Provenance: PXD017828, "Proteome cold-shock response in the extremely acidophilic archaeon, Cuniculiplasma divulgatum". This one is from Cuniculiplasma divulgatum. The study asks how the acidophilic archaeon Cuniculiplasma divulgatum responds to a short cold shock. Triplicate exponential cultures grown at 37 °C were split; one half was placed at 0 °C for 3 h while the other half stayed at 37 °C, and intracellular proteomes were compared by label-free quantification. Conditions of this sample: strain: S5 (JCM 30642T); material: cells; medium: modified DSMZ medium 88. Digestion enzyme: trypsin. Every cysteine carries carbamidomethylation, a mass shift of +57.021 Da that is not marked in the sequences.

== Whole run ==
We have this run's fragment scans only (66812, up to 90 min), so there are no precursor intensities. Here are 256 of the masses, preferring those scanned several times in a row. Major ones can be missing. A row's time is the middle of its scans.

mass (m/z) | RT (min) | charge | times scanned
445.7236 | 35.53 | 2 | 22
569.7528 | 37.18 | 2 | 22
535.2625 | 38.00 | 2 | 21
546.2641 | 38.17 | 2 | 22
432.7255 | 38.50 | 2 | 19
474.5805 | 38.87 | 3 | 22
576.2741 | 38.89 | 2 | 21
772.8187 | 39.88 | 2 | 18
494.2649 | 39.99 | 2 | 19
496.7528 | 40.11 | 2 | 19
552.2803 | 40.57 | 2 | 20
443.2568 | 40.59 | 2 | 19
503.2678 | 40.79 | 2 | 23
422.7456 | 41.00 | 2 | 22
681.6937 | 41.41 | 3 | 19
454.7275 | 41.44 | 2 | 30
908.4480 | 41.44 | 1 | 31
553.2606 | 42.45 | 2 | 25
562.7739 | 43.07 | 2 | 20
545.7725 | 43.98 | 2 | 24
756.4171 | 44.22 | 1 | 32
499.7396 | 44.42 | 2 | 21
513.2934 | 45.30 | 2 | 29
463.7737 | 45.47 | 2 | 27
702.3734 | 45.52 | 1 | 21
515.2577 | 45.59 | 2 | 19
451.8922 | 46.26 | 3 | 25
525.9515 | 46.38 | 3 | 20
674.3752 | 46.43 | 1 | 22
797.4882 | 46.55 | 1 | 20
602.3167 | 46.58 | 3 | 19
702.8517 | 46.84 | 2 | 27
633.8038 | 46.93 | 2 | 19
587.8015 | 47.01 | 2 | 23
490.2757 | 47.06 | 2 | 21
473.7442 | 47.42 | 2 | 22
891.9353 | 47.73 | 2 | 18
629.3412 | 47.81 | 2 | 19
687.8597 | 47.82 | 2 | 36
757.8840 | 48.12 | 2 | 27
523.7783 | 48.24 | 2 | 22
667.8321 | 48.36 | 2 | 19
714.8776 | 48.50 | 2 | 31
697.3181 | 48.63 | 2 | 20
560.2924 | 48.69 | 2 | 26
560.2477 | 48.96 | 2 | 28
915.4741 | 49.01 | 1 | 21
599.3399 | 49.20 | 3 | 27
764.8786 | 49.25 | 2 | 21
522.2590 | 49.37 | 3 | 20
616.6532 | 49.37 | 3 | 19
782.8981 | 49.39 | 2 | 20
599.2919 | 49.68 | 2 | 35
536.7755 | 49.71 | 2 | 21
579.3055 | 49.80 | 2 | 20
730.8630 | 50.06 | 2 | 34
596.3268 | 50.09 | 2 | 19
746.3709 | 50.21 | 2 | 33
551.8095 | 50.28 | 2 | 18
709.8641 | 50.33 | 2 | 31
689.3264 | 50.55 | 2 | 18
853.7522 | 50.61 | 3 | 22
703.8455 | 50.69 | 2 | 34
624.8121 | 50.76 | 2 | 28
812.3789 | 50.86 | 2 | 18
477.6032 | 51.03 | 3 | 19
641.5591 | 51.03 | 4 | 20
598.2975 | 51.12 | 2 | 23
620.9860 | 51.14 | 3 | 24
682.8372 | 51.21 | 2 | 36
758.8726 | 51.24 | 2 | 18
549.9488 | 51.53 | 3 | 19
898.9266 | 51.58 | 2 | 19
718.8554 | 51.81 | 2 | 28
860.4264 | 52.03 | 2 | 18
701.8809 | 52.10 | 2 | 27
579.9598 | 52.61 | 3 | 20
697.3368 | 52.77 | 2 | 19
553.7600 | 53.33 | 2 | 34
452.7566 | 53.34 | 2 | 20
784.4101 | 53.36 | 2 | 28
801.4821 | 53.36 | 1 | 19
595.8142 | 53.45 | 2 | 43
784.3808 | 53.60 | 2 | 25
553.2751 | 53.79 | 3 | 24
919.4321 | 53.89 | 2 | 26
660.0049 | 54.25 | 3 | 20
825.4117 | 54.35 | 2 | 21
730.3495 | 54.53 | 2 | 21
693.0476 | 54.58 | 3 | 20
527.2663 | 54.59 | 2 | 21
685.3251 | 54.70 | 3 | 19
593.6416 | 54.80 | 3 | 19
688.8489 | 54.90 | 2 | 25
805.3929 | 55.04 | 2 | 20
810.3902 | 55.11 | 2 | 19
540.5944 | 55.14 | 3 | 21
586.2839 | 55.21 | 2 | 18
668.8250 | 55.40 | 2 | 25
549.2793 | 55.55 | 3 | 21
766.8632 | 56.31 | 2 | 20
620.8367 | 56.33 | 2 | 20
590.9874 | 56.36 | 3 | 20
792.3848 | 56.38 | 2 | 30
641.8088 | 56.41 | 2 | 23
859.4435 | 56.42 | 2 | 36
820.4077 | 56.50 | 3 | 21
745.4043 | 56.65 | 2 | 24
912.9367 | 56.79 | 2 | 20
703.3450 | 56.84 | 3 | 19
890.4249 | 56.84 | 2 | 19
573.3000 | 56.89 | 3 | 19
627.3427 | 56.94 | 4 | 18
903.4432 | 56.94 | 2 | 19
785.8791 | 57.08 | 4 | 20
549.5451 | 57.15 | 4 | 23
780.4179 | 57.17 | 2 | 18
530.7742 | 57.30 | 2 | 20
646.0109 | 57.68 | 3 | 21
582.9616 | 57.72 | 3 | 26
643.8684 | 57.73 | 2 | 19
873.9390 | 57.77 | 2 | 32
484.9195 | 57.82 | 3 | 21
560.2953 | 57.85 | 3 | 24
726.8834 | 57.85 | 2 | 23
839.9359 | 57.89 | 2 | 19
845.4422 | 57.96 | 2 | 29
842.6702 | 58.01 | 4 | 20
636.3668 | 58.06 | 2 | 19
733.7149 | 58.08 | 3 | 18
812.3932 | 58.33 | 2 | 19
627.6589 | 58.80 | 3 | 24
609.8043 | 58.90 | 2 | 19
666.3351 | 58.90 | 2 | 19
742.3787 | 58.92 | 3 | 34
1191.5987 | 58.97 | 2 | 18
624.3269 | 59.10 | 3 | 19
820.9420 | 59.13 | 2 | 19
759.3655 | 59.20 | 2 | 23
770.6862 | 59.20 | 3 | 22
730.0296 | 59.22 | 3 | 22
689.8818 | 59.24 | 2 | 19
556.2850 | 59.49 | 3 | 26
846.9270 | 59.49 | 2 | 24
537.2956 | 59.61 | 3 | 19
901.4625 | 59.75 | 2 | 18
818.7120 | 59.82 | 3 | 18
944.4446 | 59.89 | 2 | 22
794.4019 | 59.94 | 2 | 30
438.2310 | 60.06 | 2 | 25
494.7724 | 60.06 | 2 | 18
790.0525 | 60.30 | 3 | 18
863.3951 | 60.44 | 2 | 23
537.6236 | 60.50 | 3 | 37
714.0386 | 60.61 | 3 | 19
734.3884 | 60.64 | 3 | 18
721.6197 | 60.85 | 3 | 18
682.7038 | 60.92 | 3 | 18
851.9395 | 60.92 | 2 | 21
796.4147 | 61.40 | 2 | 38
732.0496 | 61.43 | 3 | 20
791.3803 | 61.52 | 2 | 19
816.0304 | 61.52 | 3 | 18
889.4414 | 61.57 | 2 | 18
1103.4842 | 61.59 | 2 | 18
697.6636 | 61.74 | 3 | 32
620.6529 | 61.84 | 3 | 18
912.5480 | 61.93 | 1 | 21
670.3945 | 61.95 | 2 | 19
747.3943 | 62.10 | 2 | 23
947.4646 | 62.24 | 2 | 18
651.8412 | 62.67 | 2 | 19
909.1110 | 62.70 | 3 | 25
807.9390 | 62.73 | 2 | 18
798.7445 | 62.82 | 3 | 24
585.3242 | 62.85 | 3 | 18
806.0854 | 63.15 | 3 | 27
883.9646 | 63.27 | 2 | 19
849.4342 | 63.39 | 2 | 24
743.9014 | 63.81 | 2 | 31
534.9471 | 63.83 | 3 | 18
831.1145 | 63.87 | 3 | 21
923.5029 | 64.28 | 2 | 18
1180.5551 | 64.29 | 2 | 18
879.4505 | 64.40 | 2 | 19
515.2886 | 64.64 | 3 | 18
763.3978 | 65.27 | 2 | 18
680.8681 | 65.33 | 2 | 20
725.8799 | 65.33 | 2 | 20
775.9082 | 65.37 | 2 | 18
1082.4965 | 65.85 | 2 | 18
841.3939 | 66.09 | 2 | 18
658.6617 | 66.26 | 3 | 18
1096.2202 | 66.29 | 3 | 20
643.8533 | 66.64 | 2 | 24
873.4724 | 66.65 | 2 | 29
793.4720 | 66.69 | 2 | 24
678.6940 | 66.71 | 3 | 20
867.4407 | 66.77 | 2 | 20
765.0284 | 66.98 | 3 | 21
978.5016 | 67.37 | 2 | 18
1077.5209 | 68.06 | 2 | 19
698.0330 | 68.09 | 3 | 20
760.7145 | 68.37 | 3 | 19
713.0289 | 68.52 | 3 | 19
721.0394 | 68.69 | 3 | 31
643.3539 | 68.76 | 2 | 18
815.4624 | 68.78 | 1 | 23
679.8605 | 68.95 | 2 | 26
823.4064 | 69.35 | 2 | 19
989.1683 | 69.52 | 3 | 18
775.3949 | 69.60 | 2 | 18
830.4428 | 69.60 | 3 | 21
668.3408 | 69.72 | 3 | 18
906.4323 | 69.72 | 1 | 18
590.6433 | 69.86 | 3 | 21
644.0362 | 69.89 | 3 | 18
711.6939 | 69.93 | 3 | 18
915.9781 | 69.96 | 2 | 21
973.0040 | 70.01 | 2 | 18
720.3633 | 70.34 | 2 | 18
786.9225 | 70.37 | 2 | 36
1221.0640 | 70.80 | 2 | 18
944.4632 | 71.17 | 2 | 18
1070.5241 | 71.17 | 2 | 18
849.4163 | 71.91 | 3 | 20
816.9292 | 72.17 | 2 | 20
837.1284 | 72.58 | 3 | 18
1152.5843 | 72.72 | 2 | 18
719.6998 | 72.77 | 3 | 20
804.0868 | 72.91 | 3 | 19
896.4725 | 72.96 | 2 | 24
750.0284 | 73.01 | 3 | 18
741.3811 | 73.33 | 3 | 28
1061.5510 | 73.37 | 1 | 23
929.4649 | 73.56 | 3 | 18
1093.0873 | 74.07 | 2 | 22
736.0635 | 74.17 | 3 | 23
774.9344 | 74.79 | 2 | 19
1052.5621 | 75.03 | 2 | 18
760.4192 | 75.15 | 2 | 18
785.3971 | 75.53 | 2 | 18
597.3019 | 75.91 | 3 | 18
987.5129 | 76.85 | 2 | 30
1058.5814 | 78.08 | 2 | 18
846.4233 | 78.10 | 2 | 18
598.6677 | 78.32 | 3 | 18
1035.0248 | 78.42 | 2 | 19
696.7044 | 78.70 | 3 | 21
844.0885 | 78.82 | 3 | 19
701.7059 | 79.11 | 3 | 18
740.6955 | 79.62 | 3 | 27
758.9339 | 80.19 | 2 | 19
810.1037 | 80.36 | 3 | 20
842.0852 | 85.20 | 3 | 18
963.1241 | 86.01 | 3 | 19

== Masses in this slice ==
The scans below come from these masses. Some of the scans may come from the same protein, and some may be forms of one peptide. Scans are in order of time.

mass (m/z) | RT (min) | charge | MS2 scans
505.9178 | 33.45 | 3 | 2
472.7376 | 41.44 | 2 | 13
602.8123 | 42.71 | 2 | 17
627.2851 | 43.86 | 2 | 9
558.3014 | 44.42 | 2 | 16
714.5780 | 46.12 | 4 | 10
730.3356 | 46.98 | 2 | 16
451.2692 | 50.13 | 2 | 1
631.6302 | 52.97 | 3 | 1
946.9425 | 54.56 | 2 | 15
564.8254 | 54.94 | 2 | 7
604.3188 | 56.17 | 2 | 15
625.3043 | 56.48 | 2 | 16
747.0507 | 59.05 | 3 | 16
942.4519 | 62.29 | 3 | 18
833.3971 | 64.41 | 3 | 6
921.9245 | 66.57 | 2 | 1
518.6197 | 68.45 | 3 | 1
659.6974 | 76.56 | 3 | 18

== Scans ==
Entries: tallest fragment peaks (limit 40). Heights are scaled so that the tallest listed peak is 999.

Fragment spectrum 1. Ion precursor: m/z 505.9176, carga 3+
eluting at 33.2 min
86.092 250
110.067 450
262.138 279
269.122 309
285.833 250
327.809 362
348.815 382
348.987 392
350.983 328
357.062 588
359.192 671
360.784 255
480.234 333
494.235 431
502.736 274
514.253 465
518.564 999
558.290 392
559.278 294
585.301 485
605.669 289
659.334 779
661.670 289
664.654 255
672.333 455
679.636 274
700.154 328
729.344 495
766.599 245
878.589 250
Candidate sequences:
  ERVEASGQTAQPDK | high
Peak assignments:
262.14: y(2)
269.12: b(2)-NH3
359.19: y(3)
514.25: b(4)
558.29: y(5)
585.30: b(5)
659.33: y(6)
672.33: b(6)
729.34: b(7)

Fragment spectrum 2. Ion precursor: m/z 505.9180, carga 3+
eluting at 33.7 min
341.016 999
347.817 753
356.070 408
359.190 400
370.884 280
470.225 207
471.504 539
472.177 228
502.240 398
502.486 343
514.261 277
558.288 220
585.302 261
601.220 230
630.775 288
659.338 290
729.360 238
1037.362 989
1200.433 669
Same precursor as scan 1 and at about the same time. The peaks in common include scan 1's b(4), b(5), b(7), y(3), y(5) and y(6).
Candidate sequences:
  ERVEASGQTAQPDK | fairly high
Peak assignments:
359.19: y(3)
470.23: y(4)-NH3
514.26: b(4)
558.29: y(5)
585.30: b(5)
659.34: y(6)
729.36: b(7)

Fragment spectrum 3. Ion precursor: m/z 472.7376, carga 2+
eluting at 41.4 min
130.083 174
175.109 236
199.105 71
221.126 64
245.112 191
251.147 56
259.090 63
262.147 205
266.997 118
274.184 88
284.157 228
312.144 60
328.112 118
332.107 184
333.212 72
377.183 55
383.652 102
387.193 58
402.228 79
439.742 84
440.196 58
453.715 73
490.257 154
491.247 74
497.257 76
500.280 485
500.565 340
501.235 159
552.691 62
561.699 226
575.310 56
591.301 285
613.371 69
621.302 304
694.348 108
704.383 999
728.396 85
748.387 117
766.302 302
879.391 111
Candidate sequences:
  TDDIPEVR | fairly high
Peak assignments:
274.18: y(2)
332.11: b(3)
500.28: y(4)
613.37: y(5)
728.40: y(6)

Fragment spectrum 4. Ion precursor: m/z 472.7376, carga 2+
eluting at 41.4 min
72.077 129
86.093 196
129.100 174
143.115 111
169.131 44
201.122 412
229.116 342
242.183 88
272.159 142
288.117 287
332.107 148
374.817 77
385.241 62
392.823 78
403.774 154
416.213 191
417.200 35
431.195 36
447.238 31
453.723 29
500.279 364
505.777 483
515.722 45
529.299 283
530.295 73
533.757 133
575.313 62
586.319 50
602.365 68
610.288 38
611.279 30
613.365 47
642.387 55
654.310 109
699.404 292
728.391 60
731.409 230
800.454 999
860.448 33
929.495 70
Same precursor as scan 3 and at about the same time. Recurring here: scan 3's b(3), y(4), y(5) and y(6).
Candidate sequences:
  TDDIPEVR | fairly high
Peak assignments:
332.11: b(3)
500.28: y(4)
613.37: y(5)
728.39: y(6)

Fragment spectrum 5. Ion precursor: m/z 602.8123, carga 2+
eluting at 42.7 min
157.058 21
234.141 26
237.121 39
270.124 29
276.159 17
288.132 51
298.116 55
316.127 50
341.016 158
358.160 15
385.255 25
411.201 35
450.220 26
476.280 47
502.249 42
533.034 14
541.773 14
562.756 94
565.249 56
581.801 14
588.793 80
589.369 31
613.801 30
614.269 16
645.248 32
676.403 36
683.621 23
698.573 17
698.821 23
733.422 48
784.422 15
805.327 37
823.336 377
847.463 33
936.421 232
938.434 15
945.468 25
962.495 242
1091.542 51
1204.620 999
Candidate sequences:
  IEDNGSISITR | high
Peak assignments:
358.16: b(3)
476.28: y(4)
589.37: y(5)
676.40: y(6)
733.42: y(7)
847.46: y(8)
945.47: y(9)-NH3
962.50: y(9)
1091.54: y(10)
1204.62: precursor

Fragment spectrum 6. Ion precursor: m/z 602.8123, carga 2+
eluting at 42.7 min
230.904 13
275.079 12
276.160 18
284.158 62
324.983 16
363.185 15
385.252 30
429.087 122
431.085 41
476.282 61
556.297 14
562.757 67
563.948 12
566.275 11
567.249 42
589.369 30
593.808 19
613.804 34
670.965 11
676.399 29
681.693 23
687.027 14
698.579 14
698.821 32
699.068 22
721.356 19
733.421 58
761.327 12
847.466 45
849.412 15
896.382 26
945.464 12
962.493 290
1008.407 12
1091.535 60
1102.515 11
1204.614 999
The same precursor as scan 5 and at about the same time. The peaks in common include that scan's y(4), y(5), y(6), y(7), y(8), y(9) and y(10).
Candidate sequences:
  IEDNGSISITR | high
Peak assignments:
476.28: y(4)
589.37: y(5)
593.81: precursor-H2O++
676.40: y(6)
733.42: y(7)
847.47: y(8)
945.46: y(9)-NH3
962.49: y(9)
1091.54: y(10)
1204.61: precursor

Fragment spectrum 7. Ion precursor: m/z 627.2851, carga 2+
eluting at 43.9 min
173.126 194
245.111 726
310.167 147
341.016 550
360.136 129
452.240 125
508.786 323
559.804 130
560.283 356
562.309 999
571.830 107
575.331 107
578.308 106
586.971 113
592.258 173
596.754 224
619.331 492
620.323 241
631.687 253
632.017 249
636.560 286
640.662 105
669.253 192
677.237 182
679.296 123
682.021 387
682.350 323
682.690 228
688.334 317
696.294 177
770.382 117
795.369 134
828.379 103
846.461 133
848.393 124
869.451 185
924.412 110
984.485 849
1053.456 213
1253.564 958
Candidate sequences:
  SLEEVEDYRN | fairly high
Peak assignments:
173.13: a(2)
696.29: y(5)
795.37: y(6)
924.41: y(7)
1053.46: y(8)
1253.56: precursor

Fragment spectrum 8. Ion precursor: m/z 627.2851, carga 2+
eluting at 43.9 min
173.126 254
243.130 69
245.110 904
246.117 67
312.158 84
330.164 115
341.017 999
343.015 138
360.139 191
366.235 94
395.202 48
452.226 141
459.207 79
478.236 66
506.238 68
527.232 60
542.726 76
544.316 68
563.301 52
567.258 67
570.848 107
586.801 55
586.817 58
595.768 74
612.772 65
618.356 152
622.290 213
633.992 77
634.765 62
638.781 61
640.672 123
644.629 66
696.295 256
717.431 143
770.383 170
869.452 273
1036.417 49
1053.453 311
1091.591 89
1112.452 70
Candidate sequences:
  SLEEVEDYRN | high
Peak assignments:
173.13: a(2)
312.16: b(3)-H2O
330.16: b(3)
452.23: y(3)
459.21: b(4)
527.23: y(8)++
567.26: y(4)
696.30: y(5)
1036.42: y(8)-NH3
1053.45: y(8)

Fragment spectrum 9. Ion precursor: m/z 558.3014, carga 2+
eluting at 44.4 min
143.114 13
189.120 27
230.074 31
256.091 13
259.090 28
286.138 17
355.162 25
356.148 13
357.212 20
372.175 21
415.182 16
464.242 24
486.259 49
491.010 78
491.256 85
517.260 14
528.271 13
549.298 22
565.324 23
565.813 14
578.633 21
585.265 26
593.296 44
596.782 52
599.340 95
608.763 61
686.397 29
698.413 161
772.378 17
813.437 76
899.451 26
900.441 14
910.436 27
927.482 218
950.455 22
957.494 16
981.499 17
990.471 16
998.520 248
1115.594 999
Candidate sequences:
  VKEELVDNAV | high
Peak assignments:
189.12: y(2)
286.14: y(3)-NH3
357.21: b(3)
372.18: EEL internal
464.24: b(8)++
486.26: b(4)
491.26: b(9)-NH3++
517.26: y(5)
549.30: precursor-H2O++
599.34: b(5)
698.41: b(6)
813.44: b(7)
910.44: b(8)-NH3
927.48: b(8)
981.50: b(9)-NH3
998.52: b(9)
1115.59: precursor

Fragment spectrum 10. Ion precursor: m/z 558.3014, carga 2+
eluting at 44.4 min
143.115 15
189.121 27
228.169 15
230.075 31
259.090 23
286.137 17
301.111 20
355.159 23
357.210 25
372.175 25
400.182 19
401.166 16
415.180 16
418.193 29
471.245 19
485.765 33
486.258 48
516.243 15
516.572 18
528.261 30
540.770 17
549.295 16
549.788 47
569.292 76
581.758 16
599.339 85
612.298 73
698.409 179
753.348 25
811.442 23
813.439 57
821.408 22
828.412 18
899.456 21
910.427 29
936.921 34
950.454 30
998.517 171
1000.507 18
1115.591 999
Same precursor as scan 9 and at about the same time. Recurring here: that scan's b(3), b(4), b(5), b(6), b(7), b(9) and y(2).
Candidate sequences:
  VKEELVDNAV | high
Peak assignments:
189.12: y(2)
228.17: b(2)
286.14: y(3)-NH3
357.21: b(3)
372.18: EEL internal
400.18: y(4)-H2O
401.17: y(4)-NH3
418.19: y(4)
471.25: EELV internal
486.26: b(4)
549.30: precursor-H2O++
549.79: precursor-NH3++
599.34: b(5)
698.41: b(6)
813.44: b(7)
998.52: b(9)
1115.59: precursor

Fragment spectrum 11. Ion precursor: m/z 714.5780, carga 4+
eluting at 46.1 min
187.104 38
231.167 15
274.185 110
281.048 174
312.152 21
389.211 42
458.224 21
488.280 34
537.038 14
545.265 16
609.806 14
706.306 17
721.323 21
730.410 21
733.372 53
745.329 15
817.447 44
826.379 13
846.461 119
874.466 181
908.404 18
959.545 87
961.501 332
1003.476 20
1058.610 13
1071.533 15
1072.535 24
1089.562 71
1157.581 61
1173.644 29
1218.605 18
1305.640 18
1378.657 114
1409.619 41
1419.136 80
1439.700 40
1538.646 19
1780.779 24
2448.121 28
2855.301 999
Candidate sequences:
  EATHIHSEGIELEEYNHGCTSVTNK | low
Peak assignments:
826.38: y(14)++
1003.48: y(9)
1409.62: y(12)
1538.65: y(13)
1780.78: y(15)
2855.30: precursor

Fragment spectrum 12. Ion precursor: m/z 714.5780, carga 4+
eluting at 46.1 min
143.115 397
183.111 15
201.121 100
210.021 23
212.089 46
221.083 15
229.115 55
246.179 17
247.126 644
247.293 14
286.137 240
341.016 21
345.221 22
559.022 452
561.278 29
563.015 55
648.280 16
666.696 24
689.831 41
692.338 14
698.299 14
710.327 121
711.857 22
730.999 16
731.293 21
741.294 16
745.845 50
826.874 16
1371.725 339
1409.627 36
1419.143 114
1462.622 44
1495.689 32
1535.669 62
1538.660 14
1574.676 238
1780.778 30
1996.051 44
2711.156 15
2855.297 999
Candidate sequences:
  EATHIHSEGIELEEYNHGCTSVTNK | low
Peak assignments:
710.33: precursor-NH3++++
1409.63: y(12)
1538.66: y(13)
1780.78: y(15)
2855.30: precursor

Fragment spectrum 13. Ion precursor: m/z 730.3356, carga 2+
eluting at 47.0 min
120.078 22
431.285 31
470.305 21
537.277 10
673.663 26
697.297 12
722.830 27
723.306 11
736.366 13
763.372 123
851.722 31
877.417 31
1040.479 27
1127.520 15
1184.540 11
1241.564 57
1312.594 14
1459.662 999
Candidate sequences:
  FAGGSYNPEFSQR | high
Peak assignments:
120.08: immonium F
537.28: y(4)
697.30: b(7)
763.37: y(6)
877.42: y(7)
1040.48: y(8)
1127.52: y(9)
1184.54: y(10)
1241.56: y(11)
1312.59: y(12)
1459.66: precursor

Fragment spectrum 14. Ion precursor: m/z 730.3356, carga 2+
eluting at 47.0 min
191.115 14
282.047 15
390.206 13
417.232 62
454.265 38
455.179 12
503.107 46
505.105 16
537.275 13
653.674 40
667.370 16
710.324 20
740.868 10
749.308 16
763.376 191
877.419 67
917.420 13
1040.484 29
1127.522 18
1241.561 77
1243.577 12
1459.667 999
Same precursor as scan 13 and at about the same time. Recurring here: scan 13's y(4), y(6), y(7), y(8), y(9) and y(11).
Candidate sequences:
  FAGGSYNPEFSQR | high
Peak assignments:
390.21: y(3)
537.28: y(4)
763.38: y(6)
877.42: y(7)
1040.48: y(8)
1127.52: y(9)
1241.56: y(11)
1459.67: precursor

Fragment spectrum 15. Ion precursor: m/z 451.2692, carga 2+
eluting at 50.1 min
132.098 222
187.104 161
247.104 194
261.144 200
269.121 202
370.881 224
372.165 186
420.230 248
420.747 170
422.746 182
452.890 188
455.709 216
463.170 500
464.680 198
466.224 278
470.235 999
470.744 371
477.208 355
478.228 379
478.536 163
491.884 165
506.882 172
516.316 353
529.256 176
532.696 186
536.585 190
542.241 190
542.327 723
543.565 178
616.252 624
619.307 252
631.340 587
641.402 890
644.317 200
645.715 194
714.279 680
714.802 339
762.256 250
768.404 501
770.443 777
Candidate sequences:
  TLAENIIK | low
Peak assignments:
529.26: b(5)

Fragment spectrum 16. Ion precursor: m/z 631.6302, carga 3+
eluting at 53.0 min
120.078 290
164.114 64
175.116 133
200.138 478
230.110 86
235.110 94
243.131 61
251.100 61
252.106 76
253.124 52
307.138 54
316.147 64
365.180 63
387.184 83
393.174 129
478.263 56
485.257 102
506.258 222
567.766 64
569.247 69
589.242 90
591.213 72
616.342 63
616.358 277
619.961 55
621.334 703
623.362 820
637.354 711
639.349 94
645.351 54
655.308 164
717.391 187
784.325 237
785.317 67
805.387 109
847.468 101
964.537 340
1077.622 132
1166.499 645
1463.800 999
Candidate sequences:
  FHEMQDSTSITDLVNR | low
Peak assignments:
175.12: y(1)
616.34: y(5)
717.39: y(6)

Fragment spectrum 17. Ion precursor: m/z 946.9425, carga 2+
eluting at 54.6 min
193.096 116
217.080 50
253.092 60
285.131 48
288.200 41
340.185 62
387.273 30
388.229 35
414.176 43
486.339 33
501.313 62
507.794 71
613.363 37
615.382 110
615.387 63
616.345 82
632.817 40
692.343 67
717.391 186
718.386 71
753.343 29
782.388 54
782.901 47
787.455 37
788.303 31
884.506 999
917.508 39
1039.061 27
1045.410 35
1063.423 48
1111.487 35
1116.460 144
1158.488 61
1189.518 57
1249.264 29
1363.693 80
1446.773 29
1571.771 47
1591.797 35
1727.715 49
Candidate sequences:
  FHEMQDSTSITDLVNR | high
Peak assignments:
285.13: b(2)
388.23: y(3)
414.18: b(3)
501.31: y(4)
616.35: y(5)
717.39: y(6)
753.34: b(13)++
788.30: b(6)
917.51: y(8)
1045.41: b(9)-H2O
1063.42: b(9)
1158.49: b(10)-H2O

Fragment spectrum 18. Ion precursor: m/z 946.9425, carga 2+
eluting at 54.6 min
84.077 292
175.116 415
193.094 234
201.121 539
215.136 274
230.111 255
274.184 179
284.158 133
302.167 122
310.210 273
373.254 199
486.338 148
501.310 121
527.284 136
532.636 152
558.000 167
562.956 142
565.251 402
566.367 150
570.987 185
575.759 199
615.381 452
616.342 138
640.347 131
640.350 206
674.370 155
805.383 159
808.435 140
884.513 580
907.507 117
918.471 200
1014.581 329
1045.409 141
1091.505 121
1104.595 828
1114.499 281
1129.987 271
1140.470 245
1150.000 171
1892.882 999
Candidate sequences:
  FHEMQDSTSITDLVNR | low
Peak assignments:
175.12: y(1)
501.31: y(4)
616.34: y(5)
1045.41: b(9)-H2O
1892.88: precursor

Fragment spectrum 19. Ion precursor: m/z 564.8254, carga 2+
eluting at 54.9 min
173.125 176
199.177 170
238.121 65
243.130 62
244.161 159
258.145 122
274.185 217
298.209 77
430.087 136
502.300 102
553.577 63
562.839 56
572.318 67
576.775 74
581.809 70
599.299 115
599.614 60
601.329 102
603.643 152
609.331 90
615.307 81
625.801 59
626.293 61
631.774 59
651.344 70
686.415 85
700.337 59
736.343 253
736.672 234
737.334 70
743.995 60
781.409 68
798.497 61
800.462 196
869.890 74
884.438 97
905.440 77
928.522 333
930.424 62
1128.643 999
Candidate sequences:
  SLGANAILDVR | high
Peak assignments:
173.13: a(2)
258.15: b(3)
274.19: y(2)
502.30: y(4)
609.33: b(7)-H2O
686.42: y(6)
800.46: y(7)
928.52: y(9)
1128.64: precursor

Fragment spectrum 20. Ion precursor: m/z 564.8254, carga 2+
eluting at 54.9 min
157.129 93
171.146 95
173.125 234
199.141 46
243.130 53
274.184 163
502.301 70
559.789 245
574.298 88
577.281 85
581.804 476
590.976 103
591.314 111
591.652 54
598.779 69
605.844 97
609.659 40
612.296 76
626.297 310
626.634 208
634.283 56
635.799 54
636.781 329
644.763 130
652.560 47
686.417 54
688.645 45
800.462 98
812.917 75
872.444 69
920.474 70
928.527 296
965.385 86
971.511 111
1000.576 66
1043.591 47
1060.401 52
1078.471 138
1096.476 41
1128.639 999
The same precursor as scan 19 and at about the same time. The peaks in common include scan 19's y(2), y(4), y(6), y(7) and y(9).
Candidate sequences:
  SLGANAILDVR | high
Peak assignments:
173.13: a(2)
274.18: y(2)
502.30: y(4)
686.42: y(6)
800.46: y(7)
928.53: y(9)
1128.64: precursor

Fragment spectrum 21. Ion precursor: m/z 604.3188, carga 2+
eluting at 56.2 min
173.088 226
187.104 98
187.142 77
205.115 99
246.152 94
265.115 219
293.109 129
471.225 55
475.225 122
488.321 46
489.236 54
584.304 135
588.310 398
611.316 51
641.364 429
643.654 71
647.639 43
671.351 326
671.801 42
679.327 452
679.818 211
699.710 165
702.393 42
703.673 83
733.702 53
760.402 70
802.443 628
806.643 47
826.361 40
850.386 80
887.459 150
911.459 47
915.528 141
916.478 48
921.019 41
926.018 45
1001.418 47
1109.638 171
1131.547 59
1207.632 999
Candidate sequences:
  EYITLLNDAR | high
Peak assignments:
246.15: y(2)
265.12: a(2)
293.11: b(2)
475.23: y(4)
489.24: b(4)-H2O
588.31: y(5)
802.44: y(7)
915.53: y(8)
1207.63: precursor

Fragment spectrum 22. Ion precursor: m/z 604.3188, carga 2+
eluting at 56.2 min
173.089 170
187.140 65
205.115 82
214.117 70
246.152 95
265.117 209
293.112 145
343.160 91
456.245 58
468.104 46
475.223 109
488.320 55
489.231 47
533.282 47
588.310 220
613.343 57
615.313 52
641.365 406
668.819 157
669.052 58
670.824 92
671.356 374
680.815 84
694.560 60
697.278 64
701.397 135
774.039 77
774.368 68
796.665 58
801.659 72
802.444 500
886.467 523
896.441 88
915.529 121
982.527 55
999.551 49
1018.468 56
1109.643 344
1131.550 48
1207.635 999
Same precursor as scan 21 and at about the same time. The peaks in common include scan 21's b(2), y(2), y(4), y(5), y(7) and y(8).
Candidate sequences:
  EYITLLNDAR | high
Peak assignments:
246.15: y(2)
265.12: a(2)
293.11: b(2)
343.16: LND internal
456.25: LLND internal
475.22: y(4)
489.23: b(4)-H2O
588.31: y(5)
701.40: y(6)
802.44: y(7)
915.53: y(8)
1207.64: precursor

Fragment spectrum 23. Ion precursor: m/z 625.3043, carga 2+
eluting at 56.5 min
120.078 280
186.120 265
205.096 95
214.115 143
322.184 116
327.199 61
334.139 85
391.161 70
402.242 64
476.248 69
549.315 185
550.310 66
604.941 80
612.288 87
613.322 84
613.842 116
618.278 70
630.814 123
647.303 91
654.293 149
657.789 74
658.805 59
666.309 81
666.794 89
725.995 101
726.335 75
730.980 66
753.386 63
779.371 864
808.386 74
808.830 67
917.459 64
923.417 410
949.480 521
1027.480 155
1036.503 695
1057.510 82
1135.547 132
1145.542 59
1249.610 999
Candidate sequences:
  NVIDEEIDFR | high
Peak assignments:
120.08: immonium F
186.12: a(2)
214.12: b(2)
322.18: y(2)
327.20: b(3)
808.39: y(6)
923.42: y(7)
1036.50: y(8)
1135.55: y(9)

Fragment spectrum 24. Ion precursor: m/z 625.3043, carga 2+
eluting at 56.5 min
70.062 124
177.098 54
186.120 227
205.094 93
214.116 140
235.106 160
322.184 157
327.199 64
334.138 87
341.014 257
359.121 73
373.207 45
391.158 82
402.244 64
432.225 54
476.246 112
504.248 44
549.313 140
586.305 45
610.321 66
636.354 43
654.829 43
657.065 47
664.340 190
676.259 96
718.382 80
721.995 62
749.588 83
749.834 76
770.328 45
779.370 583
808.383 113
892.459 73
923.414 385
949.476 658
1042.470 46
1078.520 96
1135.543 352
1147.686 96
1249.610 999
Same precursor as scan 23 and at about the same time. The peaks in common include that scan's b(2), b(3), y(2), y(6), y(7) and y(9).
Candidate sequences:
  NVIDEEIDFR | high
Peak assignments:
186.12: a(2)
214.12: b(2)
322.18: y(2)
327.20: b(3)
808.38: y(6)
923.41: y(7)
1135.54: y(9)

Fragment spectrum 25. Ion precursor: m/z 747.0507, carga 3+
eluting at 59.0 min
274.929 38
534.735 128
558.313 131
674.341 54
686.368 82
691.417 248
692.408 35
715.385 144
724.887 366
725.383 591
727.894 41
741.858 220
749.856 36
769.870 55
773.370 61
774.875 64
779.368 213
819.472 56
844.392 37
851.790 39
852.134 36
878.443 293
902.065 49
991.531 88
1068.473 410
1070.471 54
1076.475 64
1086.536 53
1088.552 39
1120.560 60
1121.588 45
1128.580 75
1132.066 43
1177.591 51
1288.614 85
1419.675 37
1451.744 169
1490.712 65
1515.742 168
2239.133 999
Candidate sequences: none found

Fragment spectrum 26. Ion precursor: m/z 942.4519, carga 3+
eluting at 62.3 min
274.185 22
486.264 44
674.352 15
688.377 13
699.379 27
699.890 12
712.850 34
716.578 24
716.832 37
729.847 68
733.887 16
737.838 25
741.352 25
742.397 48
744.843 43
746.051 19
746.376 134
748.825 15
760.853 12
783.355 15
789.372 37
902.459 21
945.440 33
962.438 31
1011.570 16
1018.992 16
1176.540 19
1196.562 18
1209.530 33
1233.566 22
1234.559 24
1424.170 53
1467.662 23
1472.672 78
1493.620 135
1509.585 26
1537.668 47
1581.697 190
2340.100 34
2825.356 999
Candidate sequences:
  NFDVESGKPSVVVSFGNCIDSTPDVR | fairly high
Peak assignments:
274.19: y(2)
486.26: y(4)
674.35: y(6)
789.37: y(7)
902.46: y(8)
962.44: b(18)++
1018.99: b(19)++
1176.54: y(10)
1233.57: y(11)
1234.56: y(11) iso1
1467.66: y(13)
2340.10: b(22)
2825.36: precursor

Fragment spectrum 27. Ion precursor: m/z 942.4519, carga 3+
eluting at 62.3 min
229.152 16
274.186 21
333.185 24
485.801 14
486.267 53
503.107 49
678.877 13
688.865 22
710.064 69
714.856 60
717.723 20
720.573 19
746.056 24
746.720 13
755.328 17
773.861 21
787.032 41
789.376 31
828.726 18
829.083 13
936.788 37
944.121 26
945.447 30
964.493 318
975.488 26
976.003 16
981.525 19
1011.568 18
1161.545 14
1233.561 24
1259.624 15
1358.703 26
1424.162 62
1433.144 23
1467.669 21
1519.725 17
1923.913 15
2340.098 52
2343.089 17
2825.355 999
The same precursor as scan 26 and at about the same time. The peaks in common include that scan's b(22), y(2), y(4), y(7), y(11) and y(13).
Candidate sequences:
  NFDVESGKPSVVVSFGNCIDSTPDVR | fairly high
Peak assignments:
274.19: y(2)
486.27: y(4)
714.86: b(14)-NH3++
789.38: y(7)
936.79: precursor-NH3+++
1161.55: b(22)-H2O++
1233.56: y(11)
1259.62: b(12)
1358.70: b(13)
1467.67: y(13)
1923.91: b(18)
2340.10: b(22)
2825.36: precursor

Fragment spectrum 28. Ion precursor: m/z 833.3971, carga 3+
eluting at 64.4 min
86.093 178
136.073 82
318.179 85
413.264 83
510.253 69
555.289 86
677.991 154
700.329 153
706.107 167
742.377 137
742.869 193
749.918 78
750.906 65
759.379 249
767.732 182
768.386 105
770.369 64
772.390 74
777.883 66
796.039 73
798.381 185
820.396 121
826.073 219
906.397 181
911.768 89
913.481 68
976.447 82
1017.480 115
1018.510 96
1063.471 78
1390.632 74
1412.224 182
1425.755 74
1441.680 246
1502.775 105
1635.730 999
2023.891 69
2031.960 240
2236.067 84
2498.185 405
Candidate sequences:
  AFDEKLFTFHADICTLPDTEK | low
Peak assignments:
700.33: y(12)++
759.38: b(13)-H2O++
768.39: b(13)++
1018.51: y(17)++
2498.19: precursor

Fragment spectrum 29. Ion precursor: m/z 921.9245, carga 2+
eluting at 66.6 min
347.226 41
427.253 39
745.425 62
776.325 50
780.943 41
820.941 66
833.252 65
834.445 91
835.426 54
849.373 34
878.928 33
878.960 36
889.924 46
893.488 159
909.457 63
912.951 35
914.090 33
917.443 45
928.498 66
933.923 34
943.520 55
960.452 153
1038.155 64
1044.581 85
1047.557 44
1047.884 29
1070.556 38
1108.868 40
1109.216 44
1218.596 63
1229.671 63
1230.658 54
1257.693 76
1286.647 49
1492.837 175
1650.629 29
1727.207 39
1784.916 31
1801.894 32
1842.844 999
Candidate sequences:
  TGFGFDPVFVPENCEK | low
Peak assignments:
776.33: y(6)
1218.60: y(10)
1842.84: precursor

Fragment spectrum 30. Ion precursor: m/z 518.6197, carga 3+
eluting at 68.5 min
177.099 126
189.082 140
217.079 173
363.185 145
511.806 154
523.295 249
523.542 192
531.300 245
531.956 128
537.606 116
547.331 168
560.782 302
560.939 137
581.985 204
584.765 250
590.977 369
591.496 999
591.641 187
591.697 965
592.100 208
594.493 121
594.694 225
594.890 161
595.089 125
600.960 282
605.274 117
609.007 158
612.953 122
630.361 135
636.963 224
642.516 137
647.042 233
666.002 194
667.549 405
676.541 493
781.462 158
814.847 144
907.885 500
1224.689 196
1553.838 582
Candidate sequences:
  SEIMAAAVSLVHGIR | fairly high
Peak assignments:
217.08: b(2)
511.81: y(10)++
547.33: y(11)++
781.46: y(7)
1224.69: y(12)
1553.84: precursor

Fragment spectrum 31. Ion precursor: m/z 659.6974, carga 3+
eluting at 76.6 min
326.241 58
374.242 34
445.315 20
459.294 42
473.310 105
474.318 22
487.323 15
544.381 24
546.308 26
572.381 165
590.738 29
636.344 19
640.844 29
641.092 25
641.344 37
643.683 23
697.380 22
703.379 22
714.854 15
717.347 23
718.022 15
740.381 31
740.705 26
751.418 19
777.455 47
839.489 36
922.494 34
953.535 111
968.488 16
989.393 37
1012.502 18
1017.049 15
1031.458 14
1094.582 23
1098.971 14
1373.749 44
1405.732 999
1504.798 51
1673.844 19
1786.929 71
Candidate sequences:
  VILFVPDVSETPYILGSK | fairly high
Peak assignments:
326.24: b(3)
473.31: b(4)
572.38: b(5)
703.38: y(13)++
777.46: y(7)
1094.58: y(10)
1405.73: y(13)
1504.80: y(14)

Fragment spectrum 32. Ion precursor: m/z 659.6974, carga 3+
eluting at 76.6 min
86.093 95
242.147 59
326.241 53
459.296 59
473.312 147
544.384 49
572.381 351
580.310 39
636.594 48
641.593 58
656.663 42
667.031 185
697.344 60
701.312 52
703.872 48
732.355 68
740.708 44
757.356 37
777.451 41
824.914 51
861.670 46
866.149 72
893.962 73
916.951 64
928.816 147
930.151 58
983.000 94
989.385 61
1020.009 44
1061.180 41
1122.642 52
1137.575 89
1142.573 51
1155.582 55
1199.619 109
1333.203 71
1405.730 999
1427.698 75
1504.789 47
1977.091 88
The same precursor as scan 31 and at about the same time. The peaks in common include scan 31's b(3), b(4), b(5), y(7), y(13) and y(14).
Candidate sequences:
  VILFVPDVSETPYILGSK | low
Peak assignments:
326.24: b(3)
473.31: b(4)
544.38: a(5)
572.38: b(5)
777.45: y(7)
1405.73: y(13)
1504.79: y(14)
1977.09: precursor

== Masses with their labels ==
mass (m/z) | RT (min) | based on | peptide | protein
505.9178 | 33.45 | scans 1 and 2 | ERVEASGQTAQPDK | Uncharacterized protein (A0A1N5THJ7)
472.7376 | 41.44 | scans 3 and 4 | TDDIPEVR | Glucosamine 6-phosphate synthase (A0A1R4A6M4)
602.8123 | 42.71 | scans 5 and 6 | IEDNGSISITR | Uncharacterized protein (A0A1N5THJ7)
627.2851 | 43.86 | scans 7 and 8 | SLEEVEDYRN | Predicted small metal-binding protein (A0A1N5W2I2)
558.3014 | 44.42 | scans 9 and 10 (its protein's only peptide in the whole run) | VKEELVDNAV | rpl37ae (rests on one peptide)
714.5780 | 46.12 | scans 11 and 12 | EATHIHSEGIELEEYNHGCTSVTNK (uncertain) | Glucosamine 6-phosphate synthase (A0A1R4A6M4), if the peptide is right
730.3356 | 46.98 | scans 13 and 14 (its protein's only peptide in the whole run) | FAGGSYNPEFSQR | rpl37ae (rests on one peptide)
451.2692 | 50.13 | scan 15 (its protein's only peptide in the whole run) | TLAENIIK (uncertain) | hel308, if the peptide is right (rests on one peptide)
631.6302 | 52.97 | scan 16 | FHEMQDSTSITDLVNR (uncertain) | Predicted small metal-binding protein (A0A1N5W2I2), if the peptide is right
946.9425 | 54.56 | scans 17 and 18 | FHEMQDSTSITDLVNR | Predicted small metal-binding protein (A0A1N5W2I2)
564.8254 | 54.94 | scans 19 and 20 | SLGANAILDVR | UPF0145 protein CPM_1691 (A0A1N5W9B6)
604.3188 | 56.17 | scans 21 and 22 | EYITLLNDAR | UPF0145 protein CPM_1691 (A0A1N5W9B6)
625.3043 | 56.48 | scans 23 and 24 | NVIDEEIDFR | Glucosamine 6-phosphate synthase (A0A1R4A6M4)
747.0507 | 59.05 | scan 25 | unknown | -
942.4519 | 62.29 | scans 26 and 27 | NFDVESGKPSVVVSFGNCIDSTPDVR | Uncharacterized protein (A0A1N5THJ7)
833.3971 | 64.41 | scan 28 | AFDEKLFTFHADICTLPDTEK (uncertain) | ALB of Bos taurus, a contaminant, if the peptide is right
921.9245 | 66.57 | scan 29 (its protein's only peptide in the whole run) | TGFGFDPVFVPENCEK (uncertain) | HAM1 family non-canonical purine NTP pyrophosphatase (A0A1N5W7D1), if the peptide is right (rests on one peptide)
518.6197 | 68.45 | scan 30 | SEIMAAAVSLVHGIR | Uncharacterized protein (A0A1N5UCJ6)
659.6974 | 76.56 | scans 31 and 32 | VILFVPDVSETPYILGSK | Uncharacterized protein (A0A1N5THJ7)

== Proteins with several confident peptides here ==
- Scans 1, 2, 5, 6, 26, 27 and 31: 4 peptides of Uncharacterized protein (CPM_0552, A0A1N5THJ7). These scans cover residues 14-53, 59-76 and 81-91 of its 93 residues. Scan 32 may belong here too.
- Scans 3, 4, 23 and 24: 2 peptides of Glucosamine 6-phosphate synthase (CPM_0783, A0A1R4A6M4). These scans cover residues 2-9 and 33-42 of its 342 residues. Scans 11 and 12 may belong here too.
- Scans 7, 8 and 17: 2 peptides of Predicted small metal-binding protein (CSP5_1598, A0A1N5W2I2). These scans cover residues 38-63 of its 63 residues. Scans 16 and 18 may belong here too.
- Scans 9, 10, 13 and 14: 2 peptides of Large ribosomal subunit protein eL43 (rpl37ae, A0A1N5SUV0). These scans cover residues 64-86 of its 86 residues.
- Scans 19, 20, 21 and 22: 2 peptides of UPF0145 protein CPM_1691 (CPM_1691, A0A1N5W9B6). These scans cover residues 54-63 and 76-86 of its 121 residues.